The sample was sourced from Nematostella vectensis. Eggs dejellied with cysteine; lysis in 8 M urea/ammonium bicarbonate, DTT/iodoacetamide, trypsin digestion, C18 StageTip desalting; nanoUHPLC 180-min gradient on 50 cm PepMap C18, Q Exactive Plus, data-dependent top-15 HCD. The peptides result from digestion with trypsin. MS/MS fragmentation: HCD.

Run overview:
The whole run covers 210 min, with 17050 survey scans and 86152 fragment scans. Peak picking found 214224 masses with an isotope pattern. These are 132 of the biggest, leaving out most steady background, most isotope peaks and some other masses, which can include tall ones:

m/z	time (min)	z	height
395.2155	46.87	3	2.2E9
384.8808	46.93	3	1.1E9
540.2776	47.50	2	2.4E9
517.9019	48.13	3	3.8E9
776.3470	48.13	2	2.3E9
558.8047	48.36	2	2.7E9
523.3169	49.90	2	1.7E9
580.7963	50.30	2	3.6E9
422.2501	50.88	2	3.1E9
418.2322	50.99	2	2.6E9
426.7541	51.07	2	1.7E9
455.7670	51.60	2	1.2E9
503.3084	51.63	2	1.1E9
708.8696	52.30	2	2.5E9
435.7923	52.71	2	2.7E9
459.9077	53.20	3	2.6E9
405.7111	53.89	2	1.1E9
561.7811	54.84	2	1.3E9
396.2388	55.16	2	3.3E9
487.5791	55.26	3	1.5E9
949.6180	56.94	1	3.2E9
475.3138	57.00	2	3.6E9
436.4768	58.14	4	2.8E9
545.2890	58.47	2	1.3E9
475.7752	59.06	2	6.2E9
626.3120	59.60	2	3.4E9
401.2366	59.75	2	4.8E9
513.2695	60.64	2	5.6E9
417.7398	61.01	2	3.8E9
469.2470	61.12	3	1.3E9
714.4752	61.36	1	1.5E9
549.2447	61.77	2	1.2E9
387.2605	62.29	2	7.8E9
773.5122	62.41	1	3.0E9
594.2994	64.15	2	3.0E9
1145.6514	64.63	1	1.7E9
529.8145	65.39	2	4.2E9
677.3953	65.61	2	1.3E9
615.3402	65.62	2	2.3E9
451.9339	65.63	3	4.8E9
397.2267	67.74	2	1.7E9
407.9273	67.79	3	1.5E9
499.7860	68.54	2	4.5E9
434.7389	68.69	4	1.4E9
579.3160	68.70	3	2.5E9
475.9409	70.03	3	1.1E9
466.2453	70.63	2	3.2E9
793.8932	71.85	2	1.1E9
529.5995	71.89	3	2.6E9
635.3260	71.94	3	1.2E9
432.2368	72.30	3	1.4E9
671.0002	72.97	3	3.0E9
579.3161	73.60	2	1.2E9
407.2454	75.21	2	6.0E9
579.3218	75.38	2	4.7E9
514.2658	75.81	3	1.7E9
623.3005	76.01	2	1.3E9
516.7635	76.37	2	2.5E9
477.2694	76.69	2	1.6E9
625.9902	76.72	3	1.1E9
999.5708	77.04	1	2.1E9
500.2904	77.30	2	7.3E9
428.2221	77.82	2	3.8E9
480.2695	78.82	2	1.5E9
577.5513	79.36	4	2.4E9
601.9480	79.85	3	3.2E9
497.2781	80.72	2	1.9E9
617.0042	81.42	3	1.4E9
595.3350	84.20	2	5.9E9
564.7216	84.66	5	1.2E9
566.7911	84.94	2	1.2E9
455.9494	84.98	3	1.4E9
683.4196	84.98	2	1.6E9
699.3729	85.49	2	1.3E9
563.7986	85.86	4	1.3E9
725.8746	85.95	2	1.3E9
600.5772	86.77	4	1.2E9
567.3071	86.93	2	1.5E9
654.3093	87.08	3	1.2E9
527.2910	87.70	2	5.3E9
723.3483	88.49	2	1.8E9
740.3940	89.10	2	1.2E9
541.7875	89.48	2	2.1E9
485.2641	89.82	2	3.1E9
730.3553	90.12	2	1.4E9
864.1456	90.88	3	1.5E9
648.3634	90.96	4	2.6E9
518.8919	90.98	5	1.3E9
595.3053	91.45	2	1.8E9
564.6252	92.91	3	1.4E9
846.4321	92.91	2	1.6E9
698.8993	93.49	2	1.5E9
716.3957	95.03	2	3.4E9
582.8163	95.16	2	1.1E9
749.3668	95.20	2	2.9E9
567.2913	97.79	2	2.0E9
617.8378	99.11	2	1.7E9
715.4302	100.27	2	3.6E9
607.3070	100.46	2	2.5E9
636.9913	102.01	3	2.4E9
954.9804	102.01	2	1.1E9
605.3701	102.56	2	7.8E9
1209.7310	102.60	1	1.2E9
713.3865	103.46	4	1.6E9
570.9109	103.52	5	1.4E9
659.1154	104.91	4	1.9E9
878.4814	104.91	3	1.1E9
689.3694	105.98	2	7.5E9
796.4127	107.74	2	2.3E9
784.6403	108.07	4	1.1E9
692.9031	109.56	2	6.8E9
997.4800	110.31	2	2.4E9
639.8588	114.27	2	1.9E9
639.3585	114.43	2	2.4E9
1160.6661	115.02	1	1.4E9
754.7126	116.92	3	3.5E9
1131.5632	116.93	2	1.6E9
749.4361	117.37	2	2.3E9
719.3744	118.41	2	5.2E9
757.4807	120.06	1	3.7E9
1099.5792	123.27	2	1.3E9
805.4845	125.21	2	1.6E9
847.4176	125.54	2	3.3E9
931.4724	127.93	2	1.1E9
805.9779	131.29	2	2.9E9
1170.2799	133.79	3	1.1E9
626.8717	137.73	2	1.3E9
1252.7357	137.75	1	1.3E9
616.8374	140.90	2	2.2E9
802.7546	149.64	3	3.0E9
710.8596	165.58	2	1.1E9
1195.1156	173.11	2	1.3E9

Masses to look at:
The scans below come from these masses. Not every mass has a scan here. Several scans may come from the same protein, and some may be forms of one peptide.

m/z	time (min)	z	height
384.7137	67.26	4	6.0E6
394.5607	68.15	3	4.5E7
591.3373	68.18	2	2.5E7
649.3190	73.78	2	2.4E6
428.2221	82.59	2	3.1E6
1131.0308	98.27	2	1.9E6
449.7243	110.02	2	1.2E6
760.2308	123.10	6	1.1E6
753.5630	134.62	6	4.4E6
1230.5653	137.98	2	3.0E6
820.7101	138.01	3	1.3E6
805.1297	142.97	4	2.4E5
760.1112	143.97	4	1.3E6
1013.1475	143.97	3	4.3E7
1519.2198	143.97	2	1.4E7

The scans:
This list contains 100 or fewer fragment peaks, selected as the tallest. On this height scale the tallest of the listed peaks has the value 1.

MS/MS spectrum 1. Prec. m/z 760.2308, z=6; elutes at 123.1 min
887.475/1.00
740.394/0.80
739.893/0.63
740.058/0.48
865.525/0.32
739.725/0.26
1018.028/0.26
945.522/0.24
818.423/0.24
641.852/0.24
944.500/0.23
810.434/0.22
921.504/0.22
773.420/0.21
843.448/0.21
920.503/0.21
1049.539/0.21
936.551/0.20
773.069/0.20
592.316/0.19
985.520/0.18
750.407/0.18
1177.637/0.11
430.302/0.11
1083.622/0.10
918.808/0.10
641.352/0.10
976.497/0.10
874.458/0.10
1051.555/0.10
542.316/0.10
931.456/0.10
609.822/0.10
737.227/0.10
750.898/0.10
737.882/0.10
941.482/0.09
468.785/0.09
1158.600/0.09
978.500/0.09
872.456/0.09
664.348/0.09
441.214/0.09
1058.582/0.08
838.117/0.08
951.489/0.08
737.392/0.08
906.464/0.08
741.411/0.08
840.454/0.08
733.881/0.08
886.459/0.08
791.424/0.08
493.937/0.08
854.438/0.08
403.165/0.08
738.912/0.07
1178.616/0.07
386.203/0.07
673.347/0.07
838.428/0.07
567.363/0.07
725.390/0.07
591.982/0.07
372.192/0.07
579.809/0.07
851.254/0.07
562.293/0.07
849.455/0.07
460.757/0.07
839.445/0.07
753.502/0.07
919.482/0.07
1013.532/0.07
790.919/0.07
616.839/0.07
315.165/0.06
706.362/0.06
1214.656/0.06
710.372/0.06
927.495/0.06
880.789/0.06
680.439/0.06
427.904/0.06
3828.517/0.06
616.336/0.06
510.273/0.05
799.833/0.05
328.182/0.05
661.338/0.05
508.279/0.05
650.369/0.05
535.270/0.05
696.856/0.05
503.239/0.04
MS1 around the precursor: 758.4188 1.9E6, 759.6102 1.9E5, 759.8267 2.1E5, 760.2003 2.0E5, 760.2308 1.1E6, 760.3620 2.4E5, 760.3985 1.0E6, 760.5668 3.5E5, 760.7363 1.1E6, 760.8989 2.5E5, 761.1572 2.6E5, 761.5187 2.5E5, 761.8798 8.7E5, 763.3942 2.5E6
Matches:
#1 (+42.01)-QAGSIRYIFVNWKMVEVLAEEAHVVTPM(+15.99)SEFAGQIHAIVK (confidence 30%)
#2 (+42.01)-QAGSIRYIFVNWKM(+15.99)VEVLAEEAHVVTPMSEFAGQIHAIVK (confidence 10%)
#3 none of these (confidence 60%)
Source protein: Vitellogenin (NEMVEDRAFT_v1g205229, A7S177), if the peptide is right
Assignments, assuming the first:
m/z 328.182: b6^2+
m/z 430.302: y4
m/z 468.785: y9^2+
m/z 542.316: y10^2+
m/z 567.363: y5
m/z 641.352: y12-H2O^2+
m/z 641.852: y12-NH3^2+
m/z 650.369: y12^2+
m/z 680.439: y6
m/z 818.423: b7
m/z 840.454: y16-CH4SO^2+
m/z 865.525: y8
m/z 872.456: y16^2+
m/z 936.551: y9
m/z 1083.622: y10
m/z 1158.600: b30^3+
m/z 1177.637: b10

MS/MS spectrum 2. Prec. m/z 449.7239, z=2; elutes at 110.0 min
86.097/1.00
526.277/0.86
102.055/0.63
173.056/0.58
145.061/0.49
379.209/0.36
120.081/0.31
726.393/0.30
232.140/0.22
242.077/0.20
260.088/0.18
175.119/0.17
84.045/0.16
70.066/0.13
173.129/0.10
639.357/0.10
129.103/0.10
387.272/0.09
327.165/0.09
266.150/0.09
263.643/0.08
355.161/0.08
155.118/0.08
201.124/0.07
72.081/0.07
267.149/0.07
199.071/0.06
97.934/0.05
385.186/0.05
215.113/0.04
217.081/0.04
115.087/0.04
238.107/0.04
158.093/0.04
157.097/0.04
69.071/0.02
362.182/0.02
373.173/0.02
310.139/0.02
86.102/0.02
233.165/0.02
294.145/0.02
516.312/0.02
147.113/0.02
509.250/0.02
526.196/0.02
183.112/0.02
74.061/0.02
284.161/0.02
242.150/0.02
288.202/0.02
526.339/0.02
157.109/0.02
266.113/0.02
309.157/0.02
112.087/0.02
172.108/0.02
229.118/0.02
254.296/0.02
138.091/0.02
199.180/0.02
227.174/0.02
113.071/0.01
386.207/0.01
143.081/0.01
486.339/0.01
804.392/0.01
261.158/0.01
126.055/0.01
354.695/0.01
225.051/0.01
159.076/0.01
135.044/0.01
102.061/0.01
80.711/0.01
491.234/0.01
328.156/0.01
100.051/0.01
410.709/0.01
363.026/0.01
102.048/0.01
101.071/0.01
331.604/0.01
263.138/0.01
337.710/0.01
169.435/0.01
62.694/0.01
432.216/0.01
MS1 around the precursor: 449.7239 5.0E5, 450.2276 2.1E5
Matches:
#1 (+43.01)-ESIFFGR (confidence 90%)
Source protein: Vitellogenin (NEMVEDRAFT_v1g205229, A7S177)
Assignments:
m/z 84.045: immonium E-H2O
m/z 86.097: immonium L/I
m/z 102.055: immonium E
m/z 112.087: immonium R-NH3
m/z 120.081: immonium F
m/z 145.061: a1
m/z 157.109: y1-H2O
m/z 158.093: y1-NH3
m/z 173.056: b1
m/z 173.129: internal-SI-CO
m/z 175.119: y1
m/z 183.112: internal-SI-H2O
m/z 201.124: internal-SI
m/z 215.113: y2-NH3
m/z 232.140: y2
m/z 233.165: internal-IF-CO
m/z 242.077: b2-H2O
m/z 260.088: b2
m/z 261.158: internal-IF
m/z 263.643: y4^2+
m/z 354.695: y6-H2O^2+
m/z 355.161: b3-H2O
m/z 362.182: y3-NH3
m/z 373.173: b3
m/z 379.209: y3
m/z 509.250: y4-NH3
m/z 526.277: y4
m/z 639.357: y5
m/z 726.393: y6

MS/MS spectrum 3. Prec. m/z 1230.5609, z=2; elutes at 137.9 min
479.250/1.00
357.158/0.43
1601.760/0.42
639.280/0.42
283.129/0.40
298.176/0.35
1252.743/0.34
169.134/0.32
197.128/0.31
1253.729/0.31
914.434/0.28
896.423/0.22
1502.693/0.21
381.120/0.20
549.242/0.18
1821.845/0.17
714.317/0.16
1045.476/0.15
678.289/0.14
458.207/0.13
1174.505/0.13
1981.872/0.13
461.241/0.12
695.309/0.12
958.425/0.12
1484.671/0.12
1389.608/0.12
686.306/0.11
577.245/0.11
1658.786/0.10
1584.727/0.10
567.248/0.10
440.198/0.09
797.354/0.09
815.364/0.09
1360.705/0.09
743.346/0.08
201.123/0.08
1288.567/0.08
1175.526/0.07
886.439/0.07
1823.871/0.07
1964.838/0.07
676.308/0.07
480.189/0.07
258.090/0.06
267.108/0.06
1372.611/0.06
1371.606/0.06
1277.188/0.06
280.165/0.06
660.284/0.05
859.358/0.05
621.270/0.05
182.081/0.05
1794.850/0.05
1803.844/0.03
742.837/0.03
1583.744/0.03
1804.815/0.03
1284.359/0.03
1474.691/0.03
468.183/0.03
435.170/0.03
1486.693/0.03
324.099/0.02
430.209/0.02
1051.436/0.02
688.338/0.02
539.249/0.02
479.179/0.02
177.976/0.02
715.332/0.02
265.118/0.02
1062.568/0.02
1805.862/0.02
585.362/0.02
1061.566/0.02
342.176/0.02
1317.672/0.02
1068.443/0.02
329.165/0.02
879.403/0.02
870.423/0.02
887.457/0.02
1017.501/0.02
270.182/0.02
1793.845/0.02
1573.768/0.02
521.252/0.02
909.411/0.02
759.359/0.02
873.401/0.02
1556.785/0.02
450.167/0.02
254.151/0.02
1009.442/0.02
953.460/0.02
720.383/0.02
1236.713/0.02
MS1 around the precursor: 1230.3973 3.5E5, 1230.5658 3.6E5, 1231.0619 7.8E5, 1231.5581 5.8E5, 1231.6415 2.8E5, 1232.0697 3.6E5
Matches:
#1 HENSVFTVMENTLVGYC(+57.02)PVTY (confidence 99%)
Source protein: Vitellogenin (NEMVEDRAFT_v1g205229, A7S177)
Assignments:
m/z 169.134: internal-PV-CO
m/z 182.081: y1
m/z 197.128: internal-PV
m/z 201.123: internal-TV
m/z 258.090: internal-C(+57.02)P
m/z 265.118: y2-H2O
m/z 267.108: b2
m/z 270.182: internal-LVG
m/z 280.165: internal-PVT-H2O
m/z 283.129: y2
m/z 298.176: internal-PVT
m/z 324.099: internal-YC(+57.02)
m/z 357.158: internal-C(+57.02)PV
m/z 381.120: internal-GYC(+57.02)
m/z 458.207: internal-C(+57.02)PVT
m/z 461.241: y4-H2O
m/z 468.183: b4
m/z 479.250: y4
m/z 480.189: internal-VGYC(+57.02)
m/z 549.242: b5-H2O
m/z 567.248: b5
m/z 621.270: y5-H2O
m/z 639.280: y5
m/z 686.306: b12-H2O^2+
m/z 695.309: b12^2+
m/z 714.317: b6
m/z 797.354: b7-H2O
m/z 815.364: b7
m/z 859.358: y7
m/z 886.439: a8
m/z 896.423: b8-H2O
m/z 914.434: b8
m/z 958.425: y8
m/z 1045.476: b9
m/z 1288.567: b11
m/z 1371.606: b12-H2O
m/z 1372.611: b12-H2O 13C
m/z 1389.608: b12
m/z 1474.691: a13
m/z 1484.671: b13-H2O
m/z 1502.693: b13
m/z 1573.768: a14
m/z 1583.744: b14-H2O
m/z 1584.727: b14-NH3
m/z 1601.760: b14
m/z 1658.786: b15
m/z 1793.845: a16
m/z 1803.844: b16-H2O
m/z 1804.815: b16-NH3
m/z 1821.845: b16
m/z 1964.838: b17-NH3
m/z 1981.872: b17

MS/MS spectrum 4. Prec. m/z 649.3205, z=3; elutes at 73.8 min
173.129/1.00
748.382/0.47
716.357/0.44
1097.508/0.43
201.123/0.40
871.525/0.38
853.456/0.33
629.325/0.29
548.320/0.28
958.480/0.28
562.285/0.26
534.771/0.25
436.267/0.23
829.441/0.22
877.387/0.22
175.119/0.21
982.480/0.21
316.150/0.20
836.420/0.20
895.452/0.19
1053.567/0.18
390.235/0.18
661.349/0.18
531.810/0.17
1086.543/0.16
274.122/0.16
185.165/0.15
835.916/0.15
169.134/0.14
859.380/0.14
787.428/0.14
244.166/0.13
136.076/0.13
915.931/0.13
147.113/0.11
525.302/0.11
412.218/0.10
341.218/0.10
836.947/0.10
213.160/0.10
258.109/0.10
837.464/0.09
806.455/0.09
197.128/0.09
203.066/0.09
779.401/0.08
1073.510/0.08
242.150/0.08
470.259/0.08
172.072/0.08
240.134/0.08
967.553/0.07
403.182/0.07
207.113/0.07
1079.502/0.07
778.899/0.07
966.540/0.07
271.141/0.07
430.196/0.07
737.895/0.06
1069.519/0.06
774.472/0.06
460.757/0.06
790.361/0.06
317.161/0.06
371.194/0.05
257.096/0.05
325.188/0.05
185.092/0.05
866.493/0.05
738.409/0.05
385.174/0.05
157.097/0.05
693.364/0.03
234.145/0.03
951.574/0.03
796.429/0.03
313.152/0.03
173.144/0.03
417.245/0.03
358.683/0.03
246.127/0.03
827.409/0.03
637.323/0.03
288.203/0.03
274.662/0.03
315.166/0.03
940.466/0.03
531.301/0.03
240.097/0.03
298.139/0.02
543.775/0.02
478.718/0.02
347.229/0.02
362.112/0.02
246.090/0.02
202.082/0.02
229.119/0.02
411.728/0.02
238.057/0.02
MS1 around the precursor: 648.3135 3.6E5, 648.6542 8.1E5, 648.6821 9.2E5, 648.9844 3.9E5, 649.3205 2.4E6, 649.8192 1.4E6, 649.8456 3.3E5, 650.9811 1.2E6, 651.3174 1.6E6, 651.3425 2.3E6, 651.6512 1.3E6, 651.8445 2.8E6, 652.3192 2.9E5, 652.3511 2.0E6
Matches:
#1 IC(+57.02)NSC(+57.02)QKSLGFTPYLR selected as M+2 (confidence 99%)
Source protein: Vitellogenin (NEMVEDRAFT_v1g205229, A7S177)
Assignments:
m/z 136.076: immonium Y
m/z 175.119: y1
m/z 246.127: a2
m/z 274.122: b2
m/z 274.662: y4^2+
m/z 288.203: y2
m/z 325.188: y5^2+
m/z 548.320: y4
m/z 778.899: y13^2+
m/z 779.401: y6-NH3
m/z 796.429: y6
m/z 827.409: y14-NH3^2+
m/z 835.916: y14^2+
m/z 836.420: y7-NH3
m/z 853.456: y7
m/z 915.931: y15^2+
m/z 966.540: y8
m/z 1053.567: y9

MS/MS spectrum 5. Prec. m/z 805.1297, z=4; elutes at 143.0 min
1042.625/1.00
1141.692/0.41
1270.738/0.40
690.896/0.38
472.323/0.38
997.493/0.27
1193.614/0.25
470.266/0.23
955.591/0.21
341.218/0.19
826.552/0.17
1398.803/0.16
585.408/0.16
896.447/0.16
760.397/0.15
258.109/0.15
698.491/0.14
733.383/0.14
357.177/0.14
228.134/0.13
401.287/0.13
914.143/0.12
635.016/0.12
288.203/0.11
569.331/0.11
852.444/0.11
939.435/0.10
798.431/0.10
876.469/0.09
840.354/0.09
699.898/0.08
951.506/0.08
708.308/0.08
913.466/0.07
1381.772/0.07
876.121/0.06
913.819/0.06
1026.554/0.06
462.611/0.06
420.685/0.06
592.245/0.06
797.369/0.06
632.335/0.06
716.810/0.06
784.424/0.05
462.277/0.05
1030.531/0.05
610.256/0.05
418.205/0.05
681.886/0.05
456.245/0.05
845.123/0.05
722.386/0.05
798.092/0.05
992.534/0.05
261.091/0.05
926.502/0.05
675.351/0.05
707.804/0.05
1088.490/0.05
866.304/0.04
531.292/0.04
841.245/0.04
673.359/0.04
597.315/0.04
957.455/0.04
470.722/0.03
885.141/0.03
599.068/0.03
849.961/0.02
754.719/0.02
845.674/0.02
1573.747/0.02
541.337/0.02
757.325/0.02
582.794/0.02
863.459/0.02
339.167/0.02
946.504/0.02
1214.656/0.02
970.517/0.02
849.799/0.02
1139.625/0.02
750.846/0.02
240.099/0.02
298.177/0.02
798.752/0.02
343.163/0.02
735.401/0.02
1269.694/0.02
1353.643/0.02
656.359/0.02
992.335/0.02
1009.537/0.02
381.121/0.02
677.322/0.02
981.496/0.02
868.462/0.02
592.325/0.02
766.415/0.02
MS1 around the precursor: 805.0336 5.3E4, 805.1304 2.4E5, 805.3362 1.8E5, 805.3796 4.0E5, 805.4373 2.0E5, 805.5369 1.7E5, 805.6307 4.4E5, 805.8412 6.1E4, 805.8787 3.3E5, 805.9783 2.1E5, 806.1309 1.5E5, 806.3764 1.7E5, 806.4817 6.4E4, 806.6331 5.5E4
Matches:
#1 (+43.01)-HENSVFTVMENTLVGYC(+57.02)PVTYTTLNER (confidence 80%)
#2 none of these (confidence 20%)
Source protein: Vitellogenin (NEMVEDRAFT_v1g205229, A7S177), if the peptide is right
Assignments:
m/z 418.205: y3
m/z 420.685: b7-H2O^2+
m/z 531.292: y4
m/z 592.245: b5-H2O
m/z 597.315: y10^2+
m/z 610.256: b5
m/z 632.335: y5
m/z 677.322: y11^2+
m/z 707.804: b12-H2O^2+
m/z 708.308: b12-H2O^2+ 13C
m/z 716.810: b12^2+
m/z 733.383: y6
m/z 757.325: b6
m/z 840.354: b7-H2O
m/z 896.447: y7
m/z 939.435: b8-H2O
m/z 997.493: y8
m/z 1088.490: b9
m/z 1193.614: y10
m/z 1353.643: y11
m/z 1573.747: y13

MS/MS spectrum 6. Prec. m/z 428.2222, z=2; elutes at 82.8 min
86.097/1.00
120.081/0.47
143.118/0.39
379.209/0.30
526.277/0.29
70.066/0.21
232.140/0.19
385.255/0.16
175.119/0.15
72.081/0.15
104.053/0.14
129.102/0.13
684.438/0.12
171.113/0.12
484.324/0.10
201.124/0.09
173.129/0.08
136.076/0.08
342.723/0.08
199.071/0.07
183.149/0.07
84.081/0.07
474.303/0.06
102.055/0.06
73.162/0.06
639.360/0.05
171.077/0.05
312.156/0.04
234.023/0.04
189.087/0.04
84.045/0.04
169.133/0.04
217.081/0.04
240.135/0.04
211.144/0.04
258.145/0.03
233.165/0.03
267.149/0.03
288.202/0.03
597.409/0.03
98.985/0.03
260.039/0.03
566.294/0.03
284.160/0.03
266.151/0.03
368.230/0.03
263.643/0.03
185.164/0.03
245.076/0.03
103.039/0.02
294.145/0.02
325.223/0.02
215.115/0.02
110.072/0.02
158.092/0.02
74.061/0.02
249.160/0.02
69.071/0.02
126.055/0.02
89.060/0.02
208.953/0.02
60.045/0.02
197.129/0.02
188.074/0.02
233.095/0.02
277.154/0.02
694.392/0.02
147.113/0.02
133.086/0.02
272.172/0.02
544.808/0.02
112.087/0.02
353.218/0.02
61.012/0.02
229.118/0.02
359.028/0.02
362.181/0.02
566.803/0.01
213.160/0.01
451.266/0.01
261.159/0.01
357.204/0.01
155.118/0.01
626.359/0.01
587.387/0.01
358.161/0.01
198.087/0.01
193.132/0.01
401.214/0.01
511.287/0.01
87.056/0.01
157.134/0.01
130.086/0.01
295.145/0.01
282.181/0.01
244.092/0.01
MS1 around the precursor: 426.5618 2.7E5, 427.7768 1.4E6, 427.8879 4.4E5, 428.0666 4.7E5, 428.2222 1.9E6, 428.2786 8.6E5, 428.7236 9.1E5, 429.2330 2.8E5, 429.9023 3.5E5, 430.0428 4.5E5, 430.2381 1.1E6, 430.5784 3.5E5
Relative to scan 2, the neutral mass is about 43.00 Da lighter. Recurring here: that scan's y1, y2, y3, y4, y4^2+ and y5. Shifted by that mass: that scan's b2 to 217.081.
Matches:
#1 ESIFFGR (confidence 99%)
Source protein: Vitellogenin (NEMVEDRAFT_v1g205229, A7S177)
Assignments:
m/z 60.045: immonium S
m/z 84.045: immonium E-H2O
m/z 86.097: immonium L/I
m/z 102.055: a1
m/z 112.087: immonium R-NH3
m/z 120.081: immonium F
m/z 158.092: y1-NH3
m/z 173.129: internal-SI-CO
m/z 175.119: y1
m/z 189.087: a2
m/z 199.071: b2-H2O
m/z 201.124: internal-SI
m/z 215.115: y2-NH3
m/z 217.081: b2
m/z 232.140: y2
m/z 233.165: internal-IF-CO
m/z 261.159: internal-IF
m/z 263.643: y4^2+
m/z 267.149: internal-FF-CO
m/z 295.145: internal-FF
m/z 312.156: b3-H2O
m/z 362.181: y3-NH3
m/z 379.209: y3
m/z 526.277: y4
m/z 639.360: y5

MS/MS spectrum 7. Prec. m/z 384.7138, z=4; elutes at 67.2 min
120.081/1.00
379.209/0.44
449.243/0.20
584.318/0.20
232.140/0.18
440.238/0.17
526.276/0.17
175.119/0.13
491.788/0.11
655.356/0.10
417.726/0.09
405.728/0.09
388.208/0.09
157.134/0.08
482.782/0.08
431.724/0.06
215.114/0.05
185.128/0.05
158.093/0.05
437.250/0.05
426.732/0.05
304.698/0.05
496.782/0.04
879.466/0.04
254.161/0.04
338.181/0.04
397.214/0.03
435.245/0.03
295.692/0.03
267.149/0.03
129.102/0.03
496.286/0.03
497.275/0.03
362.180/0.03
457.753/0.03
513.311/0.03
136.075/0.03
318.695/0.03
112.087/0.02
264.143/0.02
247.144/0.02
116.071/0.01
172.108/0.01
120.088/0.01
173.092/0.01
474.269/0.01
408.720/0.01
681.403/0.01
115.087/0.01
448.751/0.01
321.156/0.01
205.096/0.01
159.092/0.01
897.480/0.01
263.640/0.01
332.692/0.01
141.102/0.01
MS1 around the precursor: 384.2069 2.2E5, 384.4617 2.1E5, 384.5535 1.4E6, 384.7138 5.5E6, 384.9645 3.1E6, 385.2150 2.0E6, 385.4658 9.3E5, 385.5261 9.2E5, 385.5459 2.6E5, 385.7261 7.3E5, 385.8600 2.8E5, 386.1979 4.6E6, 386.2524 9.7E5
Compared with scan 6, the neutral mass is about 680.40 Da heavier. Shared peaks include that scan's y1, y2, y3, y4 and y4^2+. Shifted by that mass: that scan's b2 to 897.480 (b7 here).
Matches:
#1 RPEIK(+57.02)ESIFFGR (confidence 70%)
#2 none of these (confidence 30%)
Source protein: Vitellogenin (NEMVEDRAFT_v1g205229, A7S177), if the peptide is right
Assignments:
m/z 112.087: immonium R-NH3
m/z 120.081: immonium F
m/z 158.093: y1-NH3
m/z 175.119: y1
m/z 205.096: internal-FG
m/z 215.114: y2-NH3
m/z 232.140: y2
m/z 254.161: b2
m/z 263.640: y4^2+
m/z 332.692: b5-NH3^2+
m/z 362.180: y3-NH3
m/z 379.209: y3
m/z 397.214: b6-NH3^2+
m/z 405.728: b6^2+
m/z 440.238: b7-H2O^2+
m/z 449.243: b7^2+
m/z 496.286: b4
m/z 496.782: b8-H2O^2+
m/z 497.275: b8-NH3^2+
m/z 526.276: y4
m/z 681.403: b5
m/z 879.466: b7-H2O
m/z 897.480: b7

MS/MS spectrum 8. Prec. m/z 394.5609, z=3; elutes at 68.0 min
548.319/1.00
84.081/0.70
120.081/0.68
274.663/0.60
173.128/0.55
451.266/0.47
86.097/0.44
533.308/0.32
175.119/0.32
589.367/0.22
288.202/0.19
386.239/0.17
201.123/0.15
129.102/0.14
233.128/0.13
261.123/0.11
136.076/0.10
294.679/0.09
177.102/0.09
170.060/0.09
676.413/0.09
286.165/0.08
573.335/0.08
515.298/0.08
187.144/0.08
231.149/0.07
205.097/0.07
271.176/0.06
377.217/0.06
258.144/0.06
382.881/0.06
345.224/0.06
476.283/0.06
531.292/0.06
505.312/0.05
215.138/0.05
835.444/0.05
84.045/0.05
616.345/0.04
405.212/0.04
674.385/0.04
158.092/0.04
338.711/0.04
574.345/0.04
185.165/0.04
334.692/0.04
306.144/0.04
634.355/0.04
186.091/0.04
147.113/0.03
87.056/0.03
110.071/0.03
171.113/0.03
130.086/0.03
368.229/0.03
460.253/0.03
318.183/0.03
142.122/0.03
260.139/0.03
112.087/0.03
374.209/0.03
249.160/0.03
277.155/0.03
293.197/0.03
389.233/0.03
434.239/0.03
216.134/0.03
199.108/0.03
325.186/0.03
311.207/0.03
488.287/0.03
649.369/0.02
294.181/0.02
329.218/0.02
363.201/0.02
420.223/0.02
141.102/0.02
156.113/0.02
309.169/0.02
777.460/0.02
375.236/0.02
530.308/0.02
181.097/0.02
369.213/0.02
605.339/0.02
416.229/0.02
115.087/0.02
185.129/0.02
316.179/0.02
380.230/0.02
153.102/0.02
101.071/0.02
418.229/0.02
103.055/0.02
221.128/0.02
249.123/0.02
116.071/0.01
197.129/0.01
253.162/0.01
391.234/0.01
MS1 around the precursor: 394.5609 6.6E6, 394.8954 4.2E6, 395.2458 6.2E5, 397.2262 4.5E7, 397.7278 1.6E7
Matches:
#1 KSLGFTPYLR (confidence 99%)
Source protein: Vitellogenin (NEMVEDRAFT_v1g205229, A7S177)
Assignments:
m/z 84.081: immonium K-NH3
m/z 86.097: immonium L/I
m/z 112.087: immonium R-NH3
m/z 120.081: immonium F
m/z 136.076: immonium Y
m/z 158.092: y1-NH3
m/z 171.113: internal-LG
m/z 173.128: internal-SL-CO
m/z 175.119: y1
m/z 177.102: internal-GF-CO
m/z 199.108: b2-NH3
m/z 201.123: internal-SL
m/z 205.097: internal-GF
m/z 216.134: b2
m/z 221.128: internal-FT-CO
m/z 233.128: internal-PY-CO
m/z 249.123: internal-FT
m/z 249.160: internal-YL-CO
m/z 258.144: internal-SLG
m/z 261.123: internal-PY
m/z 271.176: y2-NH3
m/z 274.663: y4^2+
m/z 277.155: internal-YL
m/z 288.202: y2
m/z 306.144: internal-GFT
m/z 309.169: b6-NH3^2+
m/z 311.207: b3-H2O
m/z 316.179: y5-H2O^2+
m/z 318.183: internal-LGF
m/z 325.186: y5^2+
m/z 329.218: b3
m/z 368.229: b4-H2O
m/z 369.213: b4-NH3
m/z 374.209: internal-PYL
m/z 386.239: b4
m/z 405.212: internal-SLGF
m/z 418.229: y7-H2O^2+
m/z 434.239: y3-NH3
m/z 451.266: y3
m/z 505.312: a5
m/z 515.298: b5-H2O
m/z 530.308: y4-H2O
m/z 531.292: y4-NH3
m/z 533.308: b5
m/z 548.319: y4
m/z 616.345: b6-H2O
m/z 634.355: b6
m/z 649.369: y5
m/z 835.444: y7-H2O

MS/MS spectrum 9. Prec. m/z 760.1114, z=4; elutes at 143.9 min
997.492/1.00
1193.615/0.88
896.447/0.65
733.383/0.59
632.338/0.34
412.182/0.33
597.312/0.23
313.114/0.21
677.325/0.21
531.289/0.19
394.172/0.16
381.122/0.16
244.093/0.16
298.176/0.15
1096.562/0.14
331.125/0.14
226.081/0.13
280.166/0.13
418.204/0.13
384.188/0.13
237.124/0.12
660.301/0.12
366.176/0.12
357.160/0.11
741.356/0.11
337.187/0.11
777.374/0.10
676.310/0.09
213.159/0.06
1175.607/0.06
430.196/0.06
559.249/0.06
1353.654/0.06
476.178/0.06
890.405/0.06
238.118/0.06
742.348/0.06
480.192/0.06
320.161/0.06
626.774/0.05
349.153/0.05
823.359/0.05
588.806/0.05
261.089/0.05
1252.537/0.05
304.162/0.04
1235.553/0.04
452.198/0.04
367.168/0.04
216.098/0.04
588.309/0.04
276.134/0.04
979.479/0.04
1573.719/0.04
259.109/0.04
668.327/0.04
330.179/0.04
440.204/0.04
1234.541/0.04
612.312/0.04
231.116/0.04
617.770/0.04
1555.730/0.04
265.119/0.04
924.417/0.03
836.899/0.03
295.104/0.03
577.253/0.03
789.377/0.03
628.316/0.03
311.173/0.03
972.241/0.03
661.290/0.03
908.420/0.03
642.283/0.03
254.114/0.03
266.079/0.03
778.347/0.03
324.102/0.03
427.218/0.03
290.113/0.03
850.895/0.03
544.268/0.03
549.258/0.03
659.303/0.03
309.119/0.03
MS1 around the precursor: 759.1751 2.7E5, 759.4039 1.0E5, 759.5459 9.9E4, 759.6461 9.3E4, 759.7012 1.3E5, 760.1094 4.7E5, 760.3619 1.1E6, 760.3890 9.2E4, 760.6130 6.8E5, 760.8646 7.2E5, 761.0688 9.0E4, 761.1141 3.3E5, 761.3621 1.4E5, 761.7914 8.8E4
Matches:
#1 ENSVFTVMENTLVGYC(+57.02)PVTYTTLNER (confidence 99%)
Source protein: Vitellogenin (NEMVEDRAFT_v1g205229, A7S177)
Assignments:
m/z 213.159: internal-LV
m/z 216.098: a2
m/z 226.081: b2-H2O
m/z 231.116: internal-VM
m/z 237.124: internal-TY-CO
m/z 244.093: b2
m/z 261.089: internal-ME
m/z 265.119: internal-TY
m/z 280.166: internal-PVT-H2O
m/z 298.176: internal-PVT
m/z 304.162: y2
m/z 313.114: b3-H2O
m/z 320.161: internal-VGY
m/z 324.102: internal-YC(+57.02)
m/z 331.125: b3
m/z 357.160: internal-C(+57.02)PV
m/z 381.122: internal-GYC(+57.02)
m/z 412.182: b4-H2O
m/z 418.204: y3
m/z 430.196: b4
m/z 476.178: internal-MENT
m/z 480.192: internal-VGYC(+57.02)
m/z 531.289: y4
m/z 559.249: b5-H2O
m/z 577.253: b5
m/z 588.309: y10-H2O^2+
m/z 588.806: y10-NH3^2+
m/z 597.312: y10^2+
m/z 632.338: y5
m/z 660.301: b6-H2O
m/z 661.290: b6-NH3
m/z 668.327: y11-H2O^2+
m/z 677.325: y11^2+
m/z 733.383: y6
m/z 777.374: b7
m/z 836.899: y14^2+
m/z 890.405: b8-H2O
m/z 896.447: y7
m/z 908.420: b8
m/z 979.479: y8-H2O
m/z 997.492: y8
m/z 1096.562: y9
m/z 1175.607: y10-H2O
m/z 1193.615: y10
m/z 1234.541: b11-H2O
m/z 1235.553: b11-H2O 13C
m/z 1252.537: b11
m/z 1353.654: y11
m/z 1555.730: y13-H2O
m/z 1573.719: y13

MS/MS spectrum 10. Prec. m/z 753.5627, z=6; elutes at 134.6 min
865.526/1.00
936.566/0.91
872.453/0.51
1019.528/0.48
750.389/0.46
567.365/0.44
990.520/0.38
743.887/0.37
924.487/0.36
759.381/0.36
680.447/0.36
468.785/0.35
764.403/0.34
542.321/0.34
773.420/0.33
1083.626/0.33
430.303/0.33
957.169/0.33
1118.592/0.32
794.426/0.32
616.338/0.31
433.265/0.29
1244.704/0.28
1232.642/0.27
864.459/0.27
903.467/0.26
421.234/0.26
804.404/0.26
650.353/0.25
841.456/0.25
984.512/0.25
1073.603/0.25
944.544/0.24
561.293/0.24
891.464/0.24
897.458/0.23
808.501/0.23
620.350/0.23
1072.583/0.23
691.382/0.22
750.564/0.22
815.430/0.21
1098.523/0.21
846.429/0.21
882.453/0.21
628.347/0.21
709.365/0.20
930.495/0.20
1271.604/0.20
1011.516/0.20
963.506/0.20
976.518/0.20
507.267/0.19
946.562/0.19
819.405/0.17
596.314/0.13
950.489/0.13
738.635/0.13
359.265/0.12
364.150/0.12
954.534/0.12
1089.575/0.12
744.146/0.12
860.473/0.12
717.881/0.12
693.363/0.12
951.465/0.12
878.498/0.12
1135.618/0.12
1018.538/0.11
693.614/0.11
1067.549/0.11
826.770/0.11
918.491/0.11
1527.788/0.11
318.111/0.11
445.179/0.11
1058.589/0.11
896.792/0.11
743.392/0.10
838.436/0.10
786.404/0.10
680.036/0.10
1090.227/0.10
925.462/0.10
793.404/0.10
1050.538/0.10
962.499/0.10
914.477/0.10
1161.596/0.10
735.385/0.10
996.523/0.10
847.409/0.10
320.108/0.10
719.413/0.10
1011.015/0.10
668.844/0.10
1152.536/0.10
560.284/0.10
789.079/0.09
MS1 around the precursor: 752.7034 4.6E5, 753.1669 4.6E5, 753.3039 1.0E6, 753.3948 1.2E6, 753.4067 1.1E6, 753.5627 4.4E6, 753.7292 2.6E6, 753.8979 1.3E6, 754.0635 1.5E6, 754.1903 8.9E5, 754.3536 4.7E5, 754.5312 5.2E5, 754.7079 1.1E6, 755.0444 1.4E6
Matches:
#1 QAGSIRYIFVNWKM(+15.99)VEVLAEEAHVVTPMSEFAGQIHAIVK selected as M+2 (confidence 85%)
#2 none of these (confidence 15%)
Source protein: Vitellogenin (NEMVEDRAFT_v1g205229, A7S177)
Assignments:
m/z 359.265: y3
m/z 364.150: internal-SEF
m/z 430.303: y4
m/z 433.265: y8^2+
m/z 445.179: internal-PMSE
m/z 468.785: y9^2+
m/z 542.321: y10^2+
m/z 567.365: y5
m/z 596.314: b6-NH3
m/z 616.338: b11-H2O^2+
m/z 650.353: y12^2+
m/z 680.036: b17^3+
m/z 680.447: y6
m/z 709.365: b12-H2O^2+
m/z 750.389: p-NH3^6+
m/z 759.381: b7-NH3
m/z 764.403: y14^2+
m/z 773.420: b13-H2O^2+
m/z 808.501: y7
m/z 864.459: y16^2+
m/z 865.526: y8
m/z 872.453: b8-NH3
m/z 896.792: b23^3+
m/z 936.566: y9
m/z 984.512: y27^3+
m/z 996.523: b26^3+
m/z 1011.015: b17-NH3^2+
m/z 1011.516: b17-NH3^2+ 13C
m/z 1018.538: b9-H2O
m/z 1019.528: b17^2+
m/z 1067.549: b18-NH3^2+
m/z 1083.626: y10
m/z 1118.592: b10-NH3
m/z 1135.618: b10
m/z 1232.642: b11-NH3
m/z 1527.788: y14

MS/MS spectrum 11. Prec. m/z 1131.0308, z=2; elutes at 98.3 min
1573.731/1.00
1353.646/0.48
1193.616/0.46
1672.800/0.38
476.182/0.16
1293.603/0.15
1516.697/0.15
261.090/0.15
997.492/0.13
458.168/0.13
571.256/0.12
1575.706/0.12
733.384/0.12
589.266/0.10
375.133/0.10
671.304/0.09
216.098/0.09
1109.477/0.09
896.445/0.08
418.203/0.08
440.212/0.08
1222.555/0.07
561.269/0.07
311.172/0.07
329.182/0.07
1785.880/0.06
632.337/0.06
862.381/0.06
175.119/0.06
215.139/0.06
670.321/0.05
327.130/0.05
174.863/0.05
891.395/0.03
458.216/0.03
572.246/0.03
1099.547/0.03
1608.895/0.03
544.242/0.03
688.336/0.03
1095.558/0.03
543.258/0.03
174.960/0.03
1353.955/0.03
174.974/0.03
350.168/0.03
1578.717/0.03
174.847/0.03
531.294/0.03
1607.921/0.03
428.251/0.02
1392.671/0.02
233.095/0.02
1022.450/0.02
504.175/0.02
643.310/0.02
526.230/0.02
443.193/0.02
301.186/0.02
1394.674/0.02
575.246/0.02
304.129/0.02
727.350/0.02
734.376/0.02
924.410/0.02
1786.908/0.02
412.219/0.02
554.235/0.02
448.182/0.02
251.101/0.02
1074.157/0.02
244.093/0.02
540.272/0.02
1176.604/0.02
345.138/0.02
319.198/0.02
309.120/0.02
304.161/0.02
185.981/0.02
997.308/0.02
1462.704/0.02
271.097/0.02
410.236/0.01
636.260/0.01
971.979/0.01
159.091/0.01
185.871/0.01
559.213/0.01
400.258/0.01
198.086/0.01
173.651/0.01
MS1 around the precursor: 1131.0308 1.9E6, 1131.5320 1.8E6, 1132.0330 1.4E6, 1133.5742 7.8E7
Relative to scan 9, the neutral mass is about 776.37 Da lighter. Shared peaks include that scan's y4, y5, y6, y7, y8, y10, y11 and y13.
Matches:
#1 MENTLVGYC(+57.02)PVTYTTLNER (confidence 99%)
Source protein: Vitellogenin (NEMVEDRAFT_v1g205229, A7S177)
Assignments:
m/z 175.119: y1
m/z 198.086: internal-NT-H2O
m/z 215.139: internal-TL
m/z 216.098: internal-NT
m/z 233.095: a2
m/z 244.093: internal-EN
m/z 261.090: b2
m/z 304.161: y2
m/z 311.172: internal-NTL-H2O
m/z 327.130: internal-ENT-H2O
m/z 329.182: internal-NTL
m/z 345.138: internal-ENT
m/z 375.133: b3
m/z 418.203: y3
m/z 428.251: internal-NTLV
m/z 448.182: a4
m/z 458.168: b4-H2O
m/z 476.182: b4
m/z 531.294: y4
m/z 540.272: y9-NH3^2+
m/z 561.269: a5
m/z 571.256: b5-H2O
m/z 589.266: b5
m/z 632.337: y5
m/z 670.321: b6-H2O
m/z 671.304: b6-NH3
m/z 688.336: b6
m/z 727.350: b7-H2O
m/z 733.384: y6
m/z 891.395: b8-NH3
m/z 896.445: y7
m/z 997.492: y8
m/z 1193.616: y10
m/z 1353.646: y11
m/z 1516.697: y12
m/z 1573.731: y13
m/z 1672.800: y14
m/z 1785.880: y15

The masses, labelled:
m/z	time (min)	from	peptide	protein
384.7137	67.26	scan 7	RPEIK(+57.02)ESIFFGR (uncertain)	Vitellogenin (A7S177), if the peptide is right
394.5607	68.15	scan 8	KSLGFTPYLR	Vitellogenin (A7S177)
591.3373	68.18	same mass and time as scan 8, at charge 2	KSLGFTPYLR	Vitellogenin (A7S177)
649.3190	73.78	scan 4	IC(+57.02)NSC(+57.02)QKSLGFTPYLR selected as M+2	Vitellogenin (A7S177)
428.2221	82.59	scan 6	ESIFFGR	Vitellogenin (A7S177)
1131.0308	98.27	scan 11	MENTLVGYC(+57.02)PVTYTTLNER	Vitellogenin (A7S177)
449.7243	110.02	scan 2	(+43.01)-ESIFFGR	Vitellogenin (A7S177)
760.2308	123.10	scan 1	(+42.01)-QAGSIRYIFVNWKMVEVLAEEAHVVTPM(+15.99)SEFAGQIHAIVK (only a guess)	Vitellogenin (A7S177), if the peptide is right
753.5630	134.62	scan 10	QAGSIRYIFVNWKM(+15.99)VEVLAEEAHVVTPMSEFAGQIHAIVK selected as M+2	Vitellogenin (A7S177)
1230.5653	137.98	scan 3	HENSVFTVMENTLVGYC(+57.02)PVTY	Vitellogenin (A7S177)
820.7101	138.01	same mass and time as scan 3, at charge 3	HENSVFTVMENTLVGYC(+57.02)PVTY	Vitellogenin (A7S177)
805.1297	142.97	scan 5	(+43.01)-HENSVFTVMENTLVGYC(+57.02)PVTYTTLNER (uncertain)	Vitellogenin (A7S177), if the peptide is right
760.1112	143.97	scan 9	ENSVFTVMENTLVGYC(+57.02)PVTYTTLNER	Vitellogenin (A7S177)
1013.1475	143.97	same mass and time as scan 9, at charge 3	ENSVFTVMENTLVGYC(+57.02)PVTYTTLNER	Vitellogenin (A7S177)
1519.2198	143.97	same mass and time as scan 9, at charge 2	ENSVFTVMENTLVGYC(+57.02)PVTYTTLNER	Vitellogenin (A7S177)

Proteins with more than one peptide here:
- Scans 2, 3, 4, 6, 8, 9, 10 and 11: 7 peptides of Vitellogenin (NEMVEDRAFT_v1g205229, A7S177). These scans cover residues 219-245 and 272-334 of its 1488 residues. Scans 1, 5 and 7 may belong here too.